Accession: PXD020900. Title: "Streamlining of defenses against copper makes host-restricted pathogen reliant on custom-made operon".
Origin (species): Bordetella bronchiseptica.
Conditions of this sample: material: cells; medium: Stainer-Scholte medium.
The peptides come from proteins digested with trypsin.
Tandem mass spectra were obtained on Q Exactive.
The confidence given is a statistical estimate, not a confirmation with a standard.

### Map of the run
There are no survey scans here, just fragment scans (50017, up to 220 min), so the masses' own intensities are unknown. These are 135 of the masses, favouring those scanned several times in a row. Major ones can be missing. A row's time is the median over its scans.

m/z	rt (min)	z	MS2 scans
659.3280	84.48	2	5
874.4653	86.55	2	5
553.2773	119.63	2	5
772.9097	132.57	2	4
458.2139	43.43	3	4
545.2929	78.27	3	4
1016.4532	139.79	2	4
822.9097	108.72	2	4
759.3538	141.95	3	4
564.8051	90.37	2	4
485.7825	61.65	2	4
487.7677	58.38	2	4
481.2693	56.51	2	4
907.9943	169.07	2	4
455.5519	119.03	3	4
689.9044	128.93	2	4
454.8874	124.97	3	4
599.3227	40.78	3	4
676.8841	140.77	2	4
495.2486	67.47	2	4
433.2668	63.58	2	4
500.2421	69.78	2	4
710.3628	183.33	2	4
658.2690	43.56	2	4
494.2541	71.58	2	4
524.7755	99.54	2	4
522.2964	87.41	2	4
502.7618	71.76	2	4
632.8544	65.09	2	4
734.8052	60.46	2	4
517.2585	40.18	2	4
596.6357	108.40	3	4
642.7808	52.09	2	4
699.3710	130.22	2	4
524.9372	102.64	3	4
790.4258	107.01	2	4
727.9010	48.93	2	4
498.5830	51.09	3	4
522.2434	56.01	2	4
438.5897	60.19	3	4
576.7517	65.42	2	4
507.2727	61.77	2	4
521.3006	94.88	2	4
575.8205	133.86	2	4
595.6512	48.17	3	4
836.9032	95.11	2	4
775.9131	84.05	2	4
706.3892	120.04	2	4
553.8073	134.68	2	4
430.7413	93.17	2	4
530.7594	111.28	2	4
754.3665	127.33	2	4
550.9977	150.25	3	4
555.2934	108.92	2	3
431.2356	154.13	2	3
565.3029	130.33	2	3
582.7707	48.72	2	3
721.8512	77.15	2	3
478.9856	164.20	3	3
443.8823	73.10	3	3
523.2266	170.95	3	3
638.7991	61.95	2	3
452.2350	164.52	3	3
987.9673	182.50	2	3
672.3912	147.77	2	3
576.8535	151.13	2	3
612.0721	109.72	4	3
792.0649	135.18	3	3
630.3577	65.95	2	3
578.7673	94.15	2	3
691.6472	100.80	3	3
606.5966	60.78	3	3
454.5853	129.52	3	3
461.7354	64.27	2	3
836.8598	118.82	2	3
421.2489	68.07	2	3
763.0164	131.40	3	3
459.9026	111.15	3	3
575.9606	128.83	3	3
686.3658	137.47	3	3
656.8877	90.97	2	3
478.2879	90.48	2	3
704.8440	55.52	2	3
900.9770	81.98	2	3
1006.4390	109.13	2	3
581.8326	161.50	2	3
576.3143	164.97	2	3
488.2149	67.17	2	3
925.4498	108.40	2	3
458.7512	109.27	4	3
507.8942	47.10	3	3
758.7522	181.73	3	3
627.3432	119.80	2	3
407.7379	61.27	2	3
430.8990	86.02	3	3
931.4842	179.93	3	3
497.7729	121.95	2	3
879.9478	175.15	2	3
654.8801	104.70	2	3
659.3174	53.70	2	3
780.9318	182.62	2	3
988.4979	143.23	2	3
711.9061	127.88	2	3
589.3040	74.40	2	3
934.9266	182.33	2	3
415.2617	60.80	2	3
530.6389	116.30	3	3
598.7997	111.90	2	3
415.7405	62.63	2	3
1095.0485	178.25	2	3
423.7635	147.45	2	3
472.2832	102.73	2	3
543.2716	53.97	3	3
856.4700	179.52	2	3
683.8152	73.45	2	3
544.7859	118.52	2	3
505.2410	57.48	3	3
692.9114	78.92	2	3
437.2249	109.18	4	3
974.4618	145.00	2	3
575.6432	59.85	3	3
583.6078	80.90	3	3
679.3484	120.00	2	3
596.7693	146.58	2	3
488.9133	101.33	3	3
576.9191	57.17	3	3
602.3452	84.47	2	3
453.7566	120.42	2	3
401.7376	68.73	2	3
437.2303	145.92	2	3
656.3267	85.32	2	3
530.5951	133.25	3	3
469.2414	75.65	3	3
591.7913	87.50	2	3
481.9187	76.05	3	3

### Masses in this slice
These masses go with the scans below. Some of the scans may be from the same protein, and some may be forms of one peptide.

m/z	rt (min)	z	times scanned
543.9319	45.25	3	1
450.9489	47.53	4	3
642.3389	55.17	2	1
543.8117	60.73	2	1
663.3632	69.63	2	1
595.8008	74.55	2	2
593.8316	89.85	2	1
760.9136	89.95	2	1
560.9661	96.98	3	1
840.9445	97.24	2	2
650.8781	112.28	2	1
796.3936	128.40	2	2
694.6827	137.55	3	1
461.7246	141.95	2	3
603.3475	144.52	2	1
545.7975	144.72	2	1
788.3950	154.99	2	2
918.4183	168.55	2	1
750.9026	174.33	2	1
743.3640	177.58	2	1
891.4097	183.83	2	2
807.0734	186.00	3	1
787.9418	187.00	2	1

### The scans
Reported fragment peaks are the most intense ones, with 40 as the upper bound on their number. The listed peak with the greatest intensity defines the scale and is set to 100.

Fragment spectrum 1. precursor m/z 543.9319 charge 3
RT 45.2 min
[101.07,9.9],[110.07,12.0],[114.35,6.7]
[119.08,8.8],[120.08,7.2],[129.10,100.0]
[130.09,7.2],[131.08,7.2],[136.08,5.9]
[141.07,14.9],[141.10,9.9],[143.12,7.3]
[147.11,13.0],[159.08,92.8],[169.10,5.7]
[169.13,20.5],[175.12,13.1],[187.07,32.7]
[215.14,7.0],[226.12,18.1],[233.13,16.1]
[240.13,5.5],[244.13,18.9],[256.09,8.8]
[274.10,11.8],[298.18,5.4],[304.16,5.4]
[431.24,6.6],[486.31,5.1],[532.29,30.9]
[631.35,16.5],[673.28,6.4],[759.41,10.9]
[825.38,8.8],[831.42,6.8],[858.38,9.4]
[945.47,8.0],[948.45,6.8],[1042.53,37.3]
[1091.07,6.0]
Candidate sequences:
1. DASADKPADQVTQQR: 0.99
Annotation: 101.07 immonium Q, 141.10 internal PA-CO, 159.08 a2, 169.10 internal PA, 175.12 y1, 187.07 b2, 244.13 internal DK, 256.09 b3-H2O, 274.10 b3, 431.24 y3, 532.29 y4, 631.35 y5, 759.41 y6, 945.47 y8, 1042.53 y9

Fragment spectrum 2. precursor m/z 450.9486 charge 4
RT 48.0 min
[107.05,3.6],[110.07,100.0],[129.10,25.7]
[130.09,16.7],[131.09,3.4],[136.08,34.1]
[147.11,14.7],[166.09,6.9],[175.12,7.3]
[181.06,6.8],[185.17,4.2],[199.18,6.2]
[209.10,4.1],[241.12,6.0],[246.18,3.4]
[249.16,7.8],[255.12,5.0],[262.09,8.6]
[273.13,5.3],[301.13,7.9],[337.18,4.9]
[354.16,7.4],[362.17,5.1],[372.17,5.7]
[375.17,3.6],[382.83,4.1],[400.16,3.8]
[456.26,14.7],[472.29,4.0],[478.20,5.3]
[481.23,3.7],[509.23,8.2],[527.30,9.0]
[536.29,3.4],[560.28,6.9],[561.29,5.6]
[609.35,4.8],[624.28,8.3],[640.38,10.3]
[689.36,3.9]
Candidate sequences: unidentified

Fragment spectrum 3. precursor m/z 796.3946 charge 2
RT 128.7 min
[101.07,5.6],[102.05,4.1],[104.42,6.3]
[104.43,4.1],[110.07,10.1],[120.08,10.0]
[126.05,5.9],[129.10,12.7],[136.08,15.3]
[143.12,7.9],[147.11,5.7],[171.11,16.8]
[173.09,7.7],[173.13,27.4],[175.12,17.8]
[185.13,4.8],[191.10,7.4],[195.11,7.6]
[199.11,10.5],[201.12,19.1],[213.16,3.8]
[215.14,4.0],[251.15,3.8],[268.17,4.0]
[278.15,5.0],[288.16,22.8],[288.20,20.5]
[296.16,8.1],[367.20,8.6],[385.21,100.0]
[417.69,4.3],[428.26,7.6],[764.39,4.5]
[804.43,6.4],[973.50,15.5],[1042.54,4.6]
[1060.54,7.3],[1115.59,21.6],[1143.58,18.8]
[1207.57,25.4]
Candidate sequences:
1. LSARPSFVDSM(ox)PPTA: 0.99
Annotation: 120.08 immonium F, 171.11 internal PT-CO, 173.09 y2-H2O, 173.13 a2, 191.10 y2, 195.11 internal PP, 199.11 internal PT, 201.12 b2, 278.15 internal PPT-H2O, 288.16 y3, 296.16 internal PPT, 367.20 y4-H2O, 385.21 y4, 428.26 b4, 764.39 prec-CH4SO²⁺, 973.50 b9, 1042.54 b10-H2O, 1060.54 b10, 1143.58 b11-CH4SO, 1207.57 b11

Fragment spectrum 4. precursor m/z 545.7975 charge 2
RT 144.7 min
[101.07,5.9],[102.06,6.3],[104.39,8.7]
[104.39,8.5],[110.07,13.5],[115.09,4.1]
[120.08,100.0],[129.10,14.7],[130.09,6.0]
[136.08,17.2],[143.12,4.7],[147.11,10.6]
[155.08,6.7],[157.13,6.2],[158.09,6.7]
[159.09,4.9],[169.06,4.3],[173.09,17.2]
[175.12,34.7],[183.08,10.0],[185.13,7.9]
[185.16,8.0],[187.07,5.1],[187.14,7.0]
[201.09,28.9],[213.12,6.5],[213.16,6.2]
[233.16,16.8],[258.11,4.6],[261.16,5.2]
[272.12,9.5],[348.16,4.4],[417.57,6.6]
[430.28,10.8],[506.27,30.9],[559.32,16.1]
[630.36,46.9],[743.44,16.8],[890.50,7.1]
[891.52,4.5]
Candidate sequences:
1. EAFIAEAIAR: 0.99
Annotation: 102.06 a1, 120.08 immonium F, 157.13 internal IA-CO, 158.09 y1-NH3, 173.09 a2, 175.12 y1, 183.08 b2-H2O, 185.13 internal IA, 201.09 b2, 233.16 internal FI-CO, 261.16 internal FI, 272.12 internal AEA, 348.16 b3, 430.28 y4, 559.32 y5, 630.36 y6, 743.44 y7, 890.50 y8

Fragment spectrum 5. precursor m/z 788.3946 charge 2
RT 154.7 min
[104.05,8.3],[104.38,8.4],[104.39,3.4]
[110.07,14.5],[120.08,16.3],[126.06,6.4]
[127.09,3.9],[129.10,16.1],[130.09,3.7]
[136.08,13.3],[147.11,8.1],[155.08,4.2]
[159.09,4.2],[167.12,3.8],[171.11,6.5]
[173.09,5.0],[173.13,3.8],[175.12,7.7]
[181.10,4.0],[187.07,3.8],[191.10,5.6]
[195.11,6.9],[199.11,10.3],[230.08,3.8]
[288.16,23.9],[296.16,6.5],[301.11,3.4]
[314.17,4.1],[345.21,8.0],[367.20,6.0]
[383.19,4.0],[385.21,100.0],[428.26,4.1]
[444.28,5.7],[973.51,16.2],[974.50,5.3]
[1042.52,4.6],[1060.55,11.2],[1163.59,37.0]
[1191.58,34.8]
Relative to scan 3, the neutral mass is about 16.00 Da lighter. The peaks in common include that scan's b4, b9, b10, y2, y3 and y4. Moved by the same mass: that scan's b11 to 1191.58.
Candidate sequences:
1. LSARPSFVDSMPPTA: 0.90
Annotation: 104.05 immonium M, 120.08 immonium F, 167.12 internal PP-CO, 171.11 internal PT-CO, 173.09 y2-H2O, 173.13 a2, 181.10 internal PT-H2O, 191.10 y2, 195.11 internal PP, 199.11 internal PT, 288.16 y3, 296.16 internal PPT, 367.20 y4-H2O, 385.21 y4, 428.26 b4, 973.51 b9, 1060.55 b10, 1163.59 a11, 1191.58 b11

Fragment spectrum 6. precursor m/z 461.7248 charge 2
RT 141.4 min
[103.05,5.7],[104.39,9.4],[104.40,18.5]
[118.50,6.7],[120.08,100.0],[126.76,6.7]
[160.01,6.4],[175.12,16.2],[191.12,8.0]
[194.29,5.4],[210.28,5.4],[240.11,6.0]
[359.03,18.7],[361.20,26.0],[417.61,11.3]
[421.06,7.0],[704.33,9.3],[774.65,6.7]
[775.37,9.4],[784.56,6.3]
Candidate sequences:
1. FADLDWR: 0.99
Annotation: 120.08 immonium F, 175.12 y1, 191.12 a2, 361.20 y2, 704.33 y5, 775.37 y6

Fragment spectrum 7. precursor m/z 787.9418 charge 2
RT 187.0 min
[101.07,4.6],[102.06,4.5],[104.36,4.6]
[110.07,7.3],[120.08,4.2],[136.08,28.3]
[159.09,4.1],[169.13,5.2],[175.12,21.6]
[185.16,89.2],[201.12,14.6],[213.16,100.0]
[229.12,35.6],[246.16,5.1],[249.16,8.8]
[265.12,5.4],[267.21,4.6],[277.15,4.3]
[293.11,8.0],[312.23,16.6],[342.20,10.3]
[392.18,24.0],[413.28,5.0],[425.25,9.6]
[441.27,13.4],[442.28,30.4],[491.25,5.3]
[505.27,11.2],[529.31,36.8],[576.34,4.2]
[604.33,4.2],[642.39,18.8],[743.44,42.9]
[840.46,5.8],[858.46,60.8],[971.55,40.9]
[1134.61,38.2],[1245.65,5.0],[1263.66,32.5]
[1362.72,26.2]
Candidate sequences:
1. VIVEYLDTLSPVAR: 0.99
Annotation: 102.06 immonium E, 136.08 immonium Y, 175.12 y1, 185.16 a2, 201.12 internal LS, 213.16 b2, 229.12 internal VE, 246.16 y2, 249.16 internal YL-CO, 265.12 internal EY-CO, 277.15 internal YL, 293.11 internal EY, 312.23 b3, 342.20 internal IVE, 392.18 internal VEY, 413.28 a4, 425.25 y4-NH3, 441.27 b4, 442.28 y4, 505.27 internal IVEY, 529.31 y5, 576.34 a5, 604.33 b5, 642.39 y6, 743.44 y7, 840.46 y8-H2O, 858.46 y8, 971.55 y9, 1134.61 y10, 1245.65 y11-H2O, 1263.66 y11, 1362.72 y12

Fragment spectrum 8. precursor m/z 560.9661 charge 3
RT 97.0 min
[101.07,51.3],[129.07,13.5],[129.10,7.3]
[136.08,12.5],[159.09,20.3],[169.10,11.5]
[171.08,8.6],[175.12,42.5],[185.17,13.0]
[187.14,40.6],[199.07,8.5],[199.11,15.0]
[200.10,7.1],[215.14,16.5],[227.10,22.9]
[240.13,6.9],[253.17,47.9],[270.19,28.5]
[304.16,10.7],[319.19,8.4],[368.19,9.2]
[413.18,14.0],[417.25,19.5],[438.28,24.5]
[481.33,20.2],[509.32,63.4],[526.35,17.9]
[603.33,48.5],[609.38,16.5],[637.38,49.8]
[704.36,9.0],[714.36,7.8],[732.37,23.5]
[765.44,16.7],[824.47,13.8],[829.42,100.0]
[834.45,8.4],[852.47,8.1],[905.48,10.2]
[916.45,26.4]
Candidate sequences:
1. LRPAAQQSPEWIER: 0.99
Annotation: 101.07 immonium Q, 159.09 immonium W, 169.10 internal PA, 175.12 y1, 199.11 internal PE-CO, 200.10 internal AQ, 227.10 internal PE, 240.13 internal PAA, 253.17 b2-NH3, 270.19 b2, 304.16 y2, 319.19 b6²⁺, 368.19 internal PAAQ, 413.18 internal PEW, 417.25 y3, 438.28 b4, 481.33 a5, 509.32 b5, 603.33 y4, 609.38 a6, 637.38 b6, 714.36 y5-H2O, 732.37 y5, 765.44 b7, 824.47 a8, 829.42 y6, 852.47 b8, 916.45 y7

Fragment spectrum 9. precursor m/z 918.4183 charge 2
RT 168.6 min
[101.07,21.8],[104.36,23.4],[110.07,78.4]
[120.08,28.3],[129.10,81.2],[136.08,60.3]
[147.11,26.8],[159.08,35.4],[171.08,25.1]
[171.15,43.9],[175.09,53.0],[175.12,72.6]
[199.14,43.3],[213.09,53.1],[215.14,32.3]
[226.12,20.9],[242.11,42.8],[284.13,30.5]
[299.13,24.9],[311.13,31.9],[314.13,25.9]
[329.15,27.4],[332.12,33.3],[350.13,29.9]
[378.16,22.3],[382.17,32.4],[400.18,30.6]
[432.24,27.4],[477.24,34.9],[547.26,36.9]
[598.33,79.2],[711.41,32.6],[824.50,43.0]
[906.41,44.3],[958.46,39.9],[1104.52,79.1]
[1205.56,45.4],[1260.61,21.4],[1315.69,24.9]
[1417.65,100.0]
Candidate sequences:
1. SATSAPDTPTPFDDAWR picked at isotope +1: 0.99
Annotation: 120.08 immonium F, 159.08 b2, 175.12 y1, 242.11 b3-H2O, 284.13 internal APD, 314.13 internal PDT, 329.15 b4-H2O, 400.18 b5-H2O, 432.24 y3, 547.26 y4, 906.41 y7, 1104.52 y9, 1205.56 y10, 1417.65 y12

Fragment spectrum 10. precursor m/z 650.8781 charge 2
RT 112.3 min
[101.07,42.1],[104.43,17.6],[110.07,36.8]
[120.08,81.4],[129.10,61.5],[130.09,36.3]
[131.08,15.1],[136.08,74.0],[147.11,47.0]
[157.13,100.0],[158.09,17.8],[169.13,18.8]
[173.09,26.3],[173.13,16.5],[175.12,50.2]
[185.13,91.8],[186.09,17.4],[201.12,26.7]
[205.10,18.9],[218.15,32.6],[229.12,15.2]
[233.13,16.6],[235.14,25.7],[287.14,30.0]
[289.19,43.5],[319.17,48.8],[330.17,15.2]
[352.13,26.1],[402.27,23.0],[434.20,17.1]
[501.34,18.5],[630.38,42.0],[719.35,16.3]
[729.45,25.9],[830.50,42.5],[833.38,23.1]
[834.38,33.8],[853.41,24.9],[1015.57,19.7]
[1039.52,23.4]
Candidate sequences:
1. LATGQTVEVIAAK: 0.99
Annotation: 101.07 immonium Q, 129.10 y1-H2O, 130.09 y1-NH3, 147.11 y1, 157.13 a2, 158.09 internal GQ-CO, 173.09 internal AT, 185.13 b2, 186.09 internal GQ, 201.12 y2-NH3, 218.15 y2, 229.12 internal VE, 287.14 internal TGQ, 289.19 y3, 330.17 internal TVE, 402.27 y4, 501.34 y5, 630.38 y6, 729.45 y7, 830.50 y8, 1015.57 y10

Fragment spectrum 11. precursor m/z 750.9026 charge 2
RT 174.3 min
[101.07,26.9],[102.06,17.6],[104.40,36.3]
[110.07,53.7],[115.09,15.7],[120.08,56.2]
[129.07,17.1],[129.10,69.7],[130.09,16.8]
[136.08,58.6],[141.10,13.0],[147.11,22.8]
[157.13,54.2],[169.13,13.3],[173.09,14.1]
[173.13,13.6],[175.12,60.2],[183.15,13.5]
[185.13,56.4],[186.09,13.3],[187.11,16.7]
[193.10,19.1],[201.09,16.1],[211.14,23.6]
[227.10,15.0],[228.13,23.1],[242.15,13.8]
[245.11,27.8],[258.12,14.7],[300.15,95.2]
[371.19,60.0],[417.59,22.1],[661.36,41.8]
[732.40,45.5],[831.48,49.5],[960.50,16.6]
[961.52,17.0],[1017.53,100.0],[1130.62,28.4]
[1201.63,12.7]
Candidate sequences:
1. ALDALGEVAGVTSAAR: 0.99
Annotation: 101.07 internal AG-CO, 102.06 immonium E, 129.07 internal AG, 157.13 a2, 175.12 y1, 185.13 b2, 228.13 internal VAG, 242.15 internal ALG, 300.15 b3, 371.19 b4, 661.36 y7, 732.40 y8, 831.48 y9, 1017.53 y11, 1130.62 y12

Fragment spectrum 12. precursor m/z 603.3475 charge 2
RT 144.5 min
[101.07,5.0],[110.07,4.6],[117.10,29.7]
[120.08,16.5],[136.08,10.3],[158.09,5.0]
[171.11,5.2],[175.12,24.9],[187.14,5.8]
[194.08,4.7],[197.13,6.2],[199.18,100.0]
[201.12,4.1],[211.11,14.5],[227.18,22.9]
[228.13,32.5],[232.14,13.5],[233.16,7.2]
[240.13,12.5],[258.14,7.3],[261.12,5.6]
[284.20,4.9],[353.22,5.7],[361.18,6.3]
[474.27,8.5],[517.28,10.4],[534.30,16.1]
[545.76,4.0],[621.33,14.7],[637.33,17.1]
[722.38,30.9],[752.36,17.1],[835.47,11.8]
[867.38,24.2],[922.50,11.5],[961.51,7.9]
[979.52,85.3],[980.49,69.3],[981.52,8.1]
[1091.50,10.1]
Candidate sequences:
1. LIGSLTSPYVR: 0.99
Annotation: 136.08 immonium Y, 158.09 y1-NH3, 171.11 internal IG, 175.12 y1, 199.18 a2, 201.12 internal SL, 227.18 b2, 240.13 internal IGS-H2O, 258.14 internal IGS, 261.12 internal PY, 284.20 b3, 353.22 b4-H2O, 517.28 y4-NH3, 534.30 y4, 621.33 y5, 722.38 y6, 835.47 y7, 922.50 y8, 961.51 y9-H2O, 979.52 y9
Apparently also in the isolation window: VQLDDYLEGR/2 at m/z 604.30, with 228.13 b2, 232.14 y2, 361.18 y3, 474.27 y4, 637.33 y5, 752.36 y6, 867.38 y7

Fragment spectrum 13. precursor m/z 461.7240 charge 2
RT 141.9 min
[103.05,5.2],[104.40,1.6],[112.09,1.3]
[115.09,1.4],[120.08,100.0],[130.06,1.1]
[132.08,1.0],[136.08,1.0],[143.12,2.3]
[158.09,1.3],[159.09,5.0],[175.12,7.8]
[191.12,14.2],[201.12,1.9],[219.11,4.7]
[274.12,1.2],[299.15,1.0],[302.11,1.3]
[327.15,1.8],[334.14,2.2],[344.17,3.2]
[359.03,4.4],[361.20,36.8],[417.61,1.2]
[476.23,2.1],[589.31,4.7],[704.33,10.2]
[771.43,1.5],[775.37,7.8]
Same precursor as scan 6. Shared peaks include scan 6's y1, y2, y5 and y6.
Candidate sequences:
1. FADLDWR: 0.99
Annotation: 112.09 immonium R-NH3, 120.08 immonium F, 158.09 y1-NH3, 159.09 immonium W, 175.12 y1, 191.12 a2, 219.11 b2, 274.12 internal DW-CO, 302.11 internal DW, 334.14 b3, 344.17 y2-NH3, 361.20 y2, 476.23 y3, 589.31 y4, 704.33 y5, 775.37 y6

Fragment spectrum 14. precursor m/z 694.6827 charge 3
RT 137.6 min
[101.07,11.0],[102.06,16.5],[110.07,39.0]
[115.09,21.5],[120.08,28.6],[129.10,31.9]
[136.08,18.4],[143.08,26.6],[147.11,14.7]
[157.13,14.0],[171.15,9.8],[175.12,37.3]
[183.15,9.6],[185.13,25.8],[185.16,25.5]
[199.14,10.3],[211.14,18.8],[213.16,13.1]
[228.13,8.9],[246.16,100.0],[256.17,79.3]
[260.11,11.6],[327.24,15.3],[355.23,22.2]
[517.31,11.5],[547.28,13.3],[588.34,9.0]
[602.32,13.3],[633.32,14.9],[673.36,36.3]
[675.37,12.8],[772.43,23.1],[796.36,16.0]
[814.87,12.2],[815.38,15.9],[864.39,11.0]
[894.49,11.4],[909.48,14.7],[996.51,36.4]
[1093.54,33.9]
Candidate sequences:
1. AALVVC(cam)NDSGVSHVAAAVDAR: 0.99
Annotation: 110.07 immonium H, 115.09 a2, 143.08 b2, 157.13 internal AL-CO, 171.15 internal VV-CO, 175.12 y1, 185.13 internal AL, 185.16 internal LV-CO, 199.14 internal VV, 213.16 internal LV, 246.16 y2, 256.17 b3, 260.11 internal VC(cam), 327.24 a4, 355.23 b4, 602.32 y6, 673.36 y7, 772.43 y8, 814.87 y16²⁺, 815.38 y16²⁺+i, 909.48 y9, 996.51 y10

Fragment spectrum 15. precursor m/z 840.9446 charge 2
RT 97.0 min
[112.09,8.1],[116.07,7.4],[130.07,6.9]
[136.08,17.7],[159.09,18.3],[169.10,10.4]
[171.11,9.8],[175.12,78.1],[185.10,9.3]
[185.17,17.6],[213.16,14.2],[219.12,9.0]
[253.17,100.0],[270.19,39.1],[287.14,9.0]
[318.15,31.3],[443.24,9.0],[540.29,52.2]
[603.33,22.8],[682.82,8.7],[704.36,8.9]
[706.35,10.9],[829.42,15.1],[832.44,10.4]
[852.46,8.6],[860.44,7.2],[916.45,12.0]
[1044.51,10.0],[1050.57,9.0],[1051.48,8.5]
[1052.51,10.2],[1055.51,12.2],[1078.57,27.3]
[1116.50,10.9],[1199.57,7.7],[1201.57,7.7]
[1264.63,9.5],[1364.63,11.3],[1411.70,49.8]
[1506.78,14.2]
The same neutral mass as scan 8, in a different charge state and at about the same time. The peaks in common include that scan's b2, b8, y1, y4, y6 and y7.
Candidate sequences:
1. LRPAAQQSPEWIER: 0.99
Annotation: 112.09 immonium R-NH3, 159.09 immonium W, 169.10 internal PA, 175.12 y1, 253.17 b2-NH3, 270.19 b2, 287.14 y2-NH3, 603.33 y4, 706.35 y12²⁺, 829.42 y6, 832.44 prec-NH3²⁺, 852.46 b8, 916.45 y7, 1044.51 y8, 1050.57 a10, 1078.57 b10, 1411.70 y12, 1506.78 b13

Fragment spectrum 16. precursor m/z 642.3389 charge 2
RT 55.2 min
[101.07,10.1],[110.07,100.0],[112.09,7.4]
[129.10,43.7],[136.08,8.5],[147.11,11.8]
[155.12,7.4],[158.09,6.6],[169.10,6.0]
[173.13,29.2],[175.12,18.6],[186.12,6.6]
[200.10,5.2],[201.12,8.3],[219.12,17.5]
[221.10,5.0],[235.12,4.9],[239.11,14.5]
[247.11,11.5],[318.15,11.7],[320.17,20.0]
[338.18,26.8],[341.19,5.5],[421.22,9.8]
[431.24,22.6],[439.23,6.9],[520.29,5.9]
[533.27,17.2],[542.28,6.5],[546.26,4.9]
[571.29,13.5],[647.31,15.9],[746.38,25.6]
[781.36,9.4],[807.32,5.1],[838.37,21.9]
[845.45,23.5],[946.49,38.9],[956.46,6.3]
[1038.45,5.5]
Candidate sequences:
1. SLHTVVTDAQGR: 0.99
Annotation: 101.07 immonium Q, 110.07 immonium H, 112.09 immonium R-NH3, 158.09 y1-NH3, 173.13 a2, 175.12 y1, 200.10 internal AQ, 201.12 b2, 221.10 internal HT-H2O, 239.11 internal HT, 320.17 b3-H2O, 338.18 b3, 421.22 b4-H2O, 431.24 y4, 439.23 b4, 520.29 b5-H2O, 533.27 y10-H2O²⁺, 542.28 y10²⁺, 546.26 y5, 647.31 y6, 746.38 y7, 845.45 y8, 946.49 y9

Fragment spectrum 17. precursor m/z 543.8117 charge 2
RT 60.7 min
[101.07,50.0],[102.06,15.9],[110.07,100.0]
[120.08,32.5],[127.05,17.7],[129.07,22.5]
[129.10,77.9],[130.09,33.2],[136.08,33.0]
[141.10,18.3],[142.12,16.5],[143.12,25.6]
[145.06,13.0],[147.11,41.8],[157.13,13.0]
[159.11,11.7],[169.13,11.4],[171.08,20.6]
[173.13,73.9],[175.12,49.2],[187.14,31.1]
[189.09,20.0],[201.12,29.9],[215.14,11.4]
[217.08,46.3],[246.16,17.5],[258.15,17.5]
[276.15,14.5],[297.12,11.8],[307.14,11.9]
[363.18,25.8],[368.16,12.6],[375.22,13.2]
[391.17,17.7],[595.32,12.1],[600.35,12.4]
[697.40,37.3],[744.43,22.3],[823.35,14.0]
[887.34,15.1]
Candidate sequences:
1. ITQGQALVEK: 0.99
Annotation: 101.07 immonium Q, 102.06 immonium E, 129.10 y1-H2O, 130.09 y1-NH3, 147.11 y1, 187.14 a2, 215.14 b2, 258.15 y2-H2O, 276.15 y2, 375.22 y3, 744.43 y7

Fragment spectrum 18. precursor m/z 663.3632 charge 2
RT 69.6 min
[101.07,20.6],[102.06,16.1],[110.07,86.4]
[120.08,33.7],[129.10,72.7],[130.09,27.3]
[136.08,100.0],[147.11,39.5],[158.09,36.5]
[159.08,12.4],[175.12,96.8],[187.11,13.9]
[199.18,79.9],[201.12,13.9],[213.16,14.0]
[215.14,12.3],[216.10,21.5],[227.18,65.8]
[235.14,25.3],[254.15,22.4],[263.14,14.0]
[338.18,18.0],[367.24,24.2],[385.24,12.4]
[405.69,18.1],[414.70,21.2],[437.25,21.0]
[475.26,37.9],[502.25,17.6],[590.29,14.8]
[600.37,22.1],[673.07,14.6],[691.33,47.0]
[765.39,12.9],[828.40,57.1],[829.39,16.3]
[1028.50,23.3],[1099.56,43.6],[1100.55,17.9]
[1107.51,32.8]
Candidate sequences:
1. ILASLHTDQATR: 0.99
Annotation: 101.07 immonium Q, 110.07 immonium H, 158.09 y1-NH3, 159.08 internal AS, 175.12 y1, 199.18 a2, 201.12 internal SL, 227.18 b2, 338.18 internal SLH, 367.24 b4-H2O, 385.24 b4, 405.69 y7-H2O²⁺, 414.70 y7²⁺, 475.26 y4, 590.29 y5, 691.33 y6, 828.40 y7, 1028.50 y9, 1099.56 y10

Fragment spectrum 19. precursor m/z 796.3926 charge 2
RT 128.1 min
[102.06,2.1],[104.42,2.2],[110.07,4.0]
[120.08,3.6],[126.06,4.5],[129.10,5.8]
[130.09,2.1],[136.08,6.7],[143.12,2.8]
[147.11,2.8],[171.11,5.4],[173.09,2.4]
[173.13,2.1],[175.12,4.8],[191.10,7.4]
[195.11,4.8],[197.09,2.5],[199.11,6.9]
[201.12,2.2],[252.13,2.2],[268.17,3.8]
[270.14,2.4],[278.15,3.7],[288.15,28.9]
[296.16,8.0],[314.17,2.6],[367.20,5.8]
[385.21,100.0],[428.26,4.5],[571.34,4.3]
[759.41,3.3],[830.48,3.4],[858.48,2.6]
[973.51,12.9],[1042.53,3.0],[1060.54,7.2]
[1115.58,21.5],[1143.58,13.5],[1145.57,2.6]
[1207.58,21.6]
The same precursor as scan 3. Recurring here: that scan's b2, b4, b9, b10, b11, y2, y3 and y4.
Candidate sequences:
1. LSARPSFVDSM(ox)PPTA: 0.99
Annotation: 120.08 immonium F, 171.11 internal PT-CO, 173.09 y2-H2O, 173.13 a2, 191.10 y2, 195.11 internal PP, 199.11 internal PT, 201.12 b2, 270.14 y3-H2O, 278.15 internal PPT-H2O, 288.15 y3, 296.16 internal PPT, 367.20 y4-H2O, 385.21 y4, 428.26 b4, 759.41 b7, 830.48 a8, 858.48 b8, 973.51 b9, 1042.53 b10-H2O, 1060.54 b10, 1143.58 b11-CH4SO, 1207.58 b11

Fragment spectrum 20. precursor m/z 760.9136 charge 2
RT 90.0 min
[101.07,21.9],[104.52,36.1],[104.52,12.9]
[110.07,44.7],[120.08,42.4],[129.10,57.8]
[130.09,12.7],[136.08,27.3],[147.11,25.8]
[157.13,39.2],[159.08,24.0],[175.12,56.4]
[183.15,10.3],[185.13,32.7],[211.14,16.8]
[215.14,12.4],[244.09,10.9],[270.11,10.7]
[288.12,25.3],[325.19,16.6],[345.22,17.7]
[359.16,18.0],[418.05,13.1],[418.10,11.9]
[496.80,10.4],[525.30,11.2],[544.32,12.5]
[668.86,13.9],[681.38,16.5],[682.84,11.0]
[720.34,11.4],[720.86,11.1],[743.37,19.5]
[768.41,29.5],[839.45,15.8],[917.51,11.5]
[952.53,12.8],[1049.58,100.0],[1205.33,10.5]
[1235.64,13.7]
Candidate sequences:
1. ALTGEPLASHAAGAVR: 0.99
Annotation: 110.07 immonium H, 157.13 a2, 159.08 internal TG, 175.12 y1, 183.15 internal PL-CO, 185.13 b2, 211.14 internal PL, 215.14 internal LT, 270.11 internal TGE-H2O, 288.12 internal TGE, 325.19 b4-H2O, 525.30 y11²⁺, 544.32 y6, 668.86 y14²⁺, 681.38 y7, 768.41 y8, 839.45 y9, 952.53 y10, 1049.58 y11, 1235.64 y13

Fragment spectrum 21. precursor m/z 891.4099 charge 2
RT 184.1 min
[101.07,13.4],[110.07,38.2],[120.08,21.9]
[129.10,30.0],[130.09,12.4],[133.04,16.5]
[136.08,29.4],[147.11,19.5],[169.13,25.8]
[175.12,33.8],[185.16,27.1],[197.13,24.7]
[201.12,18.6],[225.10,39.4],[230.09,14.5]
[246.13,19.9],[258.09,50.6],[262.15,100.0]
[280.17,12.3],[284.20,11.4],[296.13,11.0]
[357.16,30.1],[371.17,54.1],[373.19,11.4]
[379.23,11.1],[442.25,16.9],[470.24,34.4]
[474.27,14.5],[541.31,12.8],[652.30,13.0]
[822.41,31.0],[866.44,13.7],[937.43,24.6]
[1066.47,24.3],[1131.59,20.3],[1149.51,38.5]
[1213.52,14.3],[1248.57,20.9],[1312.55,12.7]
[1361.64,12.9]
Candidate sequences:
1. VPC(cam)LVM(ox)EDGGALFDSR: 0.99
Annotation: 120.08 immonium F, 133.04 immonium C(cam), 169.13 a2, 175.12 y1, 197.13 b2, 262.15 y2, 357.16 b3, 371.17 internal PC(cam)L, 373.19 internal C(cam)LV, 442.25 a4, 470.24 b4, 822.41 y8, 937.43 y9, 1066.47 y10, 1149.51 y11-CH4SO, 1213.52 y11

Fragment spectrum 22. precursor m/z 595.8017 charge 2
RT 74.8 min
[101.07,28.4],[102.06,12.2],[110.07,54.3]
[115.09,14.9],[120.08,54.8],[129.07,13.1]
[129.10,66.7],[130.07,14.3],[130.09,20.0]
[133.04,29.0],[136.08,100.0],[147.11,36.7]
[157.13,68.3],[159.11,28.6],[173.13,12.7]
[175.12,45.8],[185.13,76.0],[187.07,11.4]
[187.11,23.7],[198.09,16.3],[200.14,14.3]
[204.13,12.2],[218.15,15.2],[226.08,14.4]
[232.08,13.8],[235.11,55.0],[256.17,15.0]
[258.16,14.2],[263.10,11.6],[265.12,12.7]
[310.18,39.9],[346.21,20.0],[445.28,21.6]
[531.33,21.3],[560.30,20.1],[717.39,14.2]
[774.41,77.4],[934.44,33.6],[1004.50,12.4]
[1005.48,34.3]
Candidate sequences:
1. VSDDTIDVQAK: 0.99
Annotation: 101.07 immonium Q, 129.10 y1-H2O, 130.09 y1-NH3, 147.11 y1, 159.11 a2, 187.11 b2, 200.14 y2-H2O, 218.15 y2, 346.21 y3, 445.28 y4, 560.30 y5, 1004.50 y9

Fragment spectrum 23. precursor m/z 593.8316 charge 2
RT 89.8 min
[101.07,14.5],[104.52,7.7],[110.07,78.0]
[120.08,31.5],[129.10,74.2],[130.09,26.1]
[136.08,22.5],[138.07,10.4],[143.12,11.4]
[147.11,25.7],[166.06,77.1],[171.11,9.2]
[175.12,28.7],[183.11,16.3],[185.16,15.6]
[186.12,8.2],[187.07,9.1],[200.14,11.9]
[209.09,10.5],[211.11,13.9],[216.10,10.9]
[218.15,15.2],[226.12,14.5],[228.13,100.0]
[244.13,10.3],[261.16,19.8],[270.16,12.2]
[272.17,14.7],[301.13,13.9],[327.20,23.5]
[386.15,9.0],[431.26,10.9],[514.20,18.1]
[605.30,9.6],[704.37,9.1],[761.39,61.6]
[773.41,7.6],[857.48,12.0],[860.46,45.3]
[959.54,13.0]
Candidate sequences:
1. LNVVGVNTQSR: 0.99
Annotation: 101.07 immonium Q, 175.12 y1, 200.14 a2, 211.11 b2-NH3, 228.13 b2, 327.20 b3, 605.30 y5, 704.37 y6, 761.39 y7, 860.46 y8

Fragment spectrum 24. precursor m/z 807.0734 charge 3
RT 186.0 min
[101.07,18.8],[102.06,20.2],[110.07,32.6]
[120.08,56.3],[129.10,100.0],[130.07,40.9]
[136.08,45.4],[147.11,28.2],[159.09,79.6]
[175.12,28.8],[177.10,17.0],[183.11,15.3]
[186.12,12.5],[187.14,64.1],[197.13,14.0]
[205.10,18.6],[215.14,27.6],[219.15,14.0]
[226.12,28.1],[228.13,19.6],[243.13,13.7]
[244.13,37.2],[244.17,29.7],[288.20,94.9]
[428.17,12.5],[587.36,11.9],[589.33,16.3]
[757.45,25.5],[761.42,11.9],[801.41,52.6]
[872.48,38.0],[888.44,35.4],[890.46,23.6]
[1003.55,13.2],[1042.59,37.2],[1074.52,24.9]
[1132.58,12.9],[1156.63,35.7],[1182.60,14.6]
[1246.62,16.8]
Candidate sequences:
1. KLDYQLELENVWSPDSQVQK: 0.99
Annotation: 101.07 immonium Q, 102.06 immonium E, 129.10 y1-H2O, 136.08 immonium Y, 147.11 y1, 159.09 immonium W, 428.17 internal PDSQ, 589.33 y5, 761.42 b6, 801.41 y7, 888.44 y8, 890.46 b7, 1003.55 b8, 1074.52 y9, 1132.58 b9, 1246.62 b10

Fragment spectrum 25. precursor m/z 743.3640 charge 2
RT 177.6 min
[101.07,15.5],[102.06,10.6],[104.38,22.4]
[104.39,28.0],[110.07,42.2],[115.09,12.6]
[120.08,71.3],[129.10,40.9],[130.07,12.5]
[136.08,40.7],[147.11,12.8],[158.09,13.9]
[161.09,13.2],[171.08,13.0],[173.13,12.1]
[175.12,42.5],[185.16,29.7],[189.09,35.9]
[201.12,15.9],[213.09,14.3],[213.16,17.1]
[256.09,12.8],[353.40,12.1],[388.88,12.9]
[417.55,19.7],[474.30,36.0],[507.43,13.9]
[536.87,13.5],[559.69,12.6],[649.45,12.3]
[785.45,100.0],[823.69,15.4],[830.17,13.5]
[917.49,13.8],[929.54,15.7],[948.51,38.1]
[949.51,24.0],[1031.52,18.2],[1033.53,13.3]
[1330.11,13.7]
Candidate sequences:
1. TSDSFYPVDISVR: 0.90
Annotation: 120.08 immonium F, 136.08 immonium Y, 158.09 y1-NH3, 161.09 a2, 171.08 b2-H2O, 173.13 internal IS-CO, 175.12 y1, 189.09 b2, 201.12 internal IS, 474.30 y4, 785.45 y7, 948.51 y8

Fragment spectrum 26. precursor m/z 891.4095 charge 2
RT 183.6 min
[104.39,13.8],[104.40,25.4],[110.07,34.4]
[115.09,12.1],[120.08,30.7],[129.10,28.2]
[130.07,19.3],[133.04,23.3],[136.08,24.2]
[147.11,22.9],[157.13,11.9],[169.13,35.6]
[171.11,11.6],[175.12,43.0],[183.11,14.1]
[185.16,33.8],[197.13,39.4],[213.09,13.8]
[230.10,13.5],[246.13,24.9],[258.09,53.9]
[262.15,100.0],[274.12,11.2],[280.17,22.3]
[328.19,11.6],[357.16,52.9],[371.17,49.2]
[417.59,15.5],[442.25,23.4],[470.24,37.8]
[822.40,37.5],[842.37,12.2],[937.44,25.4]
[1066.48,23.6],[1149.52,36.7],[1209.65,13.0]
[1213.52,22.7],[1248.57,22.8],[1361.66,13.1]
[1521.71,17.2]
The same precursor as scan 21. Recurring here: scan 21's b3, b4, y1, y2, y8, y9, y10 and y11.
Candidate sequences:
1. VPC(cam)LVM(ox)EDGGALFDSR: 0.99
Annotation: 120.08 immonium F, 133.04 immonium C(cam), 169.13 a2, 175.12 y1, 197.13 b2, 230.10 internal PC(cam)-CO, 246.13 internal C(cam)L-CO, 258.09 internal PC(cam), 262.15 y2, 274.12 internal C(cam)L, 357.16 b3, 371.17 internal PC(cam)L, 442.25 a4, 470.24 b4, 822.40 y8, 937.44 y9, 1066.48 y10, 1149.52 y11-CH4SO, 1213.52 y11, 1361.66 y13-CH4SO, 1521.71 y14-CH4SO

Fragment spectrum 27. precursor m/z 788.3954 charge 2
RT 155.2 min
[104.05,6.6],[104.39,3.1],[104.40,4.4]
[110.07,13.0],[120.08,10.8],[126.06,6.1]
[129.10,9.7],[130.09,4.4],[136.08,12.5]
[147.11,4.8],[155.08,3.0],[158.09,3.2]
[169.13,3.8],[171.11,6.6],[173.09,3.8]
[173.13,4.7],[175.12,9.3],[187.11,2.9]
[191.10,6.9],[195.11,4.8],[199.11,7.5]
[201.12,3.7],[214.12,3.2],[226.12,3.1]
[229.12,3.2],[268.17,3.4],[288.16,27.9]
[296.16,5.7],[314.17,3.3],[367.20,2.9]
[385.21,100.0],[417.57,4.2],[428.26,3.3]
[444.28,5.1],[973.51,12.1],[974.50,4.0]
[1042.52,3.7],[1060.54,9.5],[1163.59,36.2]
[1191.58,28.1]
The same precursor as scan 5. Recurring here: that scan's b4, b9, b10, b11, y2, y3 and y4.
Candidate sequences:
1. LSARPSFVDSMPPTA: 0.99
Annotation: 104.05 immonium M, 120.08 immonium F, 171.11 internal PT-CO, 173.09 y2-H2O, 173.13 a2, 191.10 y2, 195.11 internal PP, 199.11 internal PT, 201.12 b2, 288.16 y3, 296.16 internal PPT, 367.20 y4-H2O, 385.21 y4, 428.26 b4, 973.51 b9, 1060.54 b10, 1163.59 a11, 1191.58 b11

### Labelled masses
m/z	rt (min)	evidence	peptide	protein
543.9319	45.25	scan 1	DASADKPADQVTQQR	tatA
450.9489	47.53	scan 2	unassigned	-
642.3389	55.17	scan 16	SLHTVVTDAQGR	GTP pyrophosphokinase (A0ABR4RIX5)
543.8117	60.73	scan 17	ITQGQALVEK	GTP pyrophosphokinase (A0ABR4RIX5)
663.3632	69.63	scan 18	ILASLHTDQATR	GTP pyrophosphokinase (A0ABR4RIX5)
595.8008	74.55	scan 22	VSDDTIDVQAK	tatA
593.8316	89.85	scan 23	LNVVGVNTQSR	GTP pyrophosphokinase (A0ABR4RIX5)
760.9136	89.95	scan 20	ALTGEPLASHAAGAVR	GTP pyrophosphokinase (A0ABR4RIX5)
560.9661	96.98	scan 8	LRPAAQQSPEWIER	Glutathione S-transferase (A0ABR4RDK6)
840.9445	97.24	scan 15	LRPAAQQSPEWIER	Glutathione S-transferase (A0ABR4RDK6)
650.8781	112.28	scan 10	LATGQTVEVIAAK	GTP pyrophosphokinase (A0ABR4RIX5)
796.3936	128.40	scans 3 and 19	LSARPSFVDSM(ox)PPTA	Glutathione S-transferase (A0ABR4RDK6)
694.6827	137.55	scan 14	AALVVC(cam)NDSGVSHVAAAVDAR	Heptosyltransferase (A0ABR4RHP4)
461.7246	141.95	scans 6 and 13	FADLDWR	Glutathione S-transferase (A0ABR4RDK6)
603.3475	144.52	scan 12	LIGSLTSPYVR	Glutathione S-transferase (A0ABR4RDK6)
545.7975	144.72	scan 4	EAFIAEAIAR	GTP pyrophosphokinase (A0ABR4RIX5)
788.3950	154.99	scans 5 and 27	LSARPSFVDSMPPTA	Glutathione S-transferase (A0ABR4RDK6)
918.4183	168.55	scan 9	SATSAPDTPTPFDDAWR picked at isotope +1	GTP pyrophosphokinase (A0ABR4RIX5)
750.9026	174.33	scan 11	ALDALGEVAGVTSAAR	GTP pyrophosphokinase (A0ABR4RIX5)
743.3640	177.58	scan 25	TSDSFYPVDISVR	GTP pyrophosphokinase (A0ABR4RIX5)
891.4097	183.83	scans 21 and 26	VPC(cam)LVM(ox)EDGGALFDSR	Glutathione S-transferase (A0ABR4RDK6)
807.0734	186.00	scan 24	KLDYQLELENVWSPDSQVQK	Glutathione S-transferase (A0ABR4RDK6)
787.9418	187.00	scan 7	VIVEYLDTLSPVAR	Glutathione S-transferase (A0ABR4RDK6)

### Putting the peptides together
- Scans 1 and 22: 2 peptides of Sec-independent protein translocase protein TatA (tatA, Q7WDX5). These scans cover residues 45-70 of its 75 residues.
- Scans 3, 5, 6, 7, 8, 12, 13, 15, 19, 21, 24, 26 and 27: 7 peptides of Glutathione S-transferase (L490_1744, A0ABR4RDK6). These scans cover residues 35-45, 55-74, 81-110, 144-157, 202-208 and 221-235 of its 235 residues.
- Scans 4, 9, 10, 11, 16, 17, 18, 20, 23 and 25: 10 peptides of GTP pyrophosphokinase (L490_3554, A0ABR4RIX5). These scans cover residues 2-18, 49-76, 233-242, 328-339, 460-472, 510-519, 658-670, 690-700 and 721-736 of its 737 residues.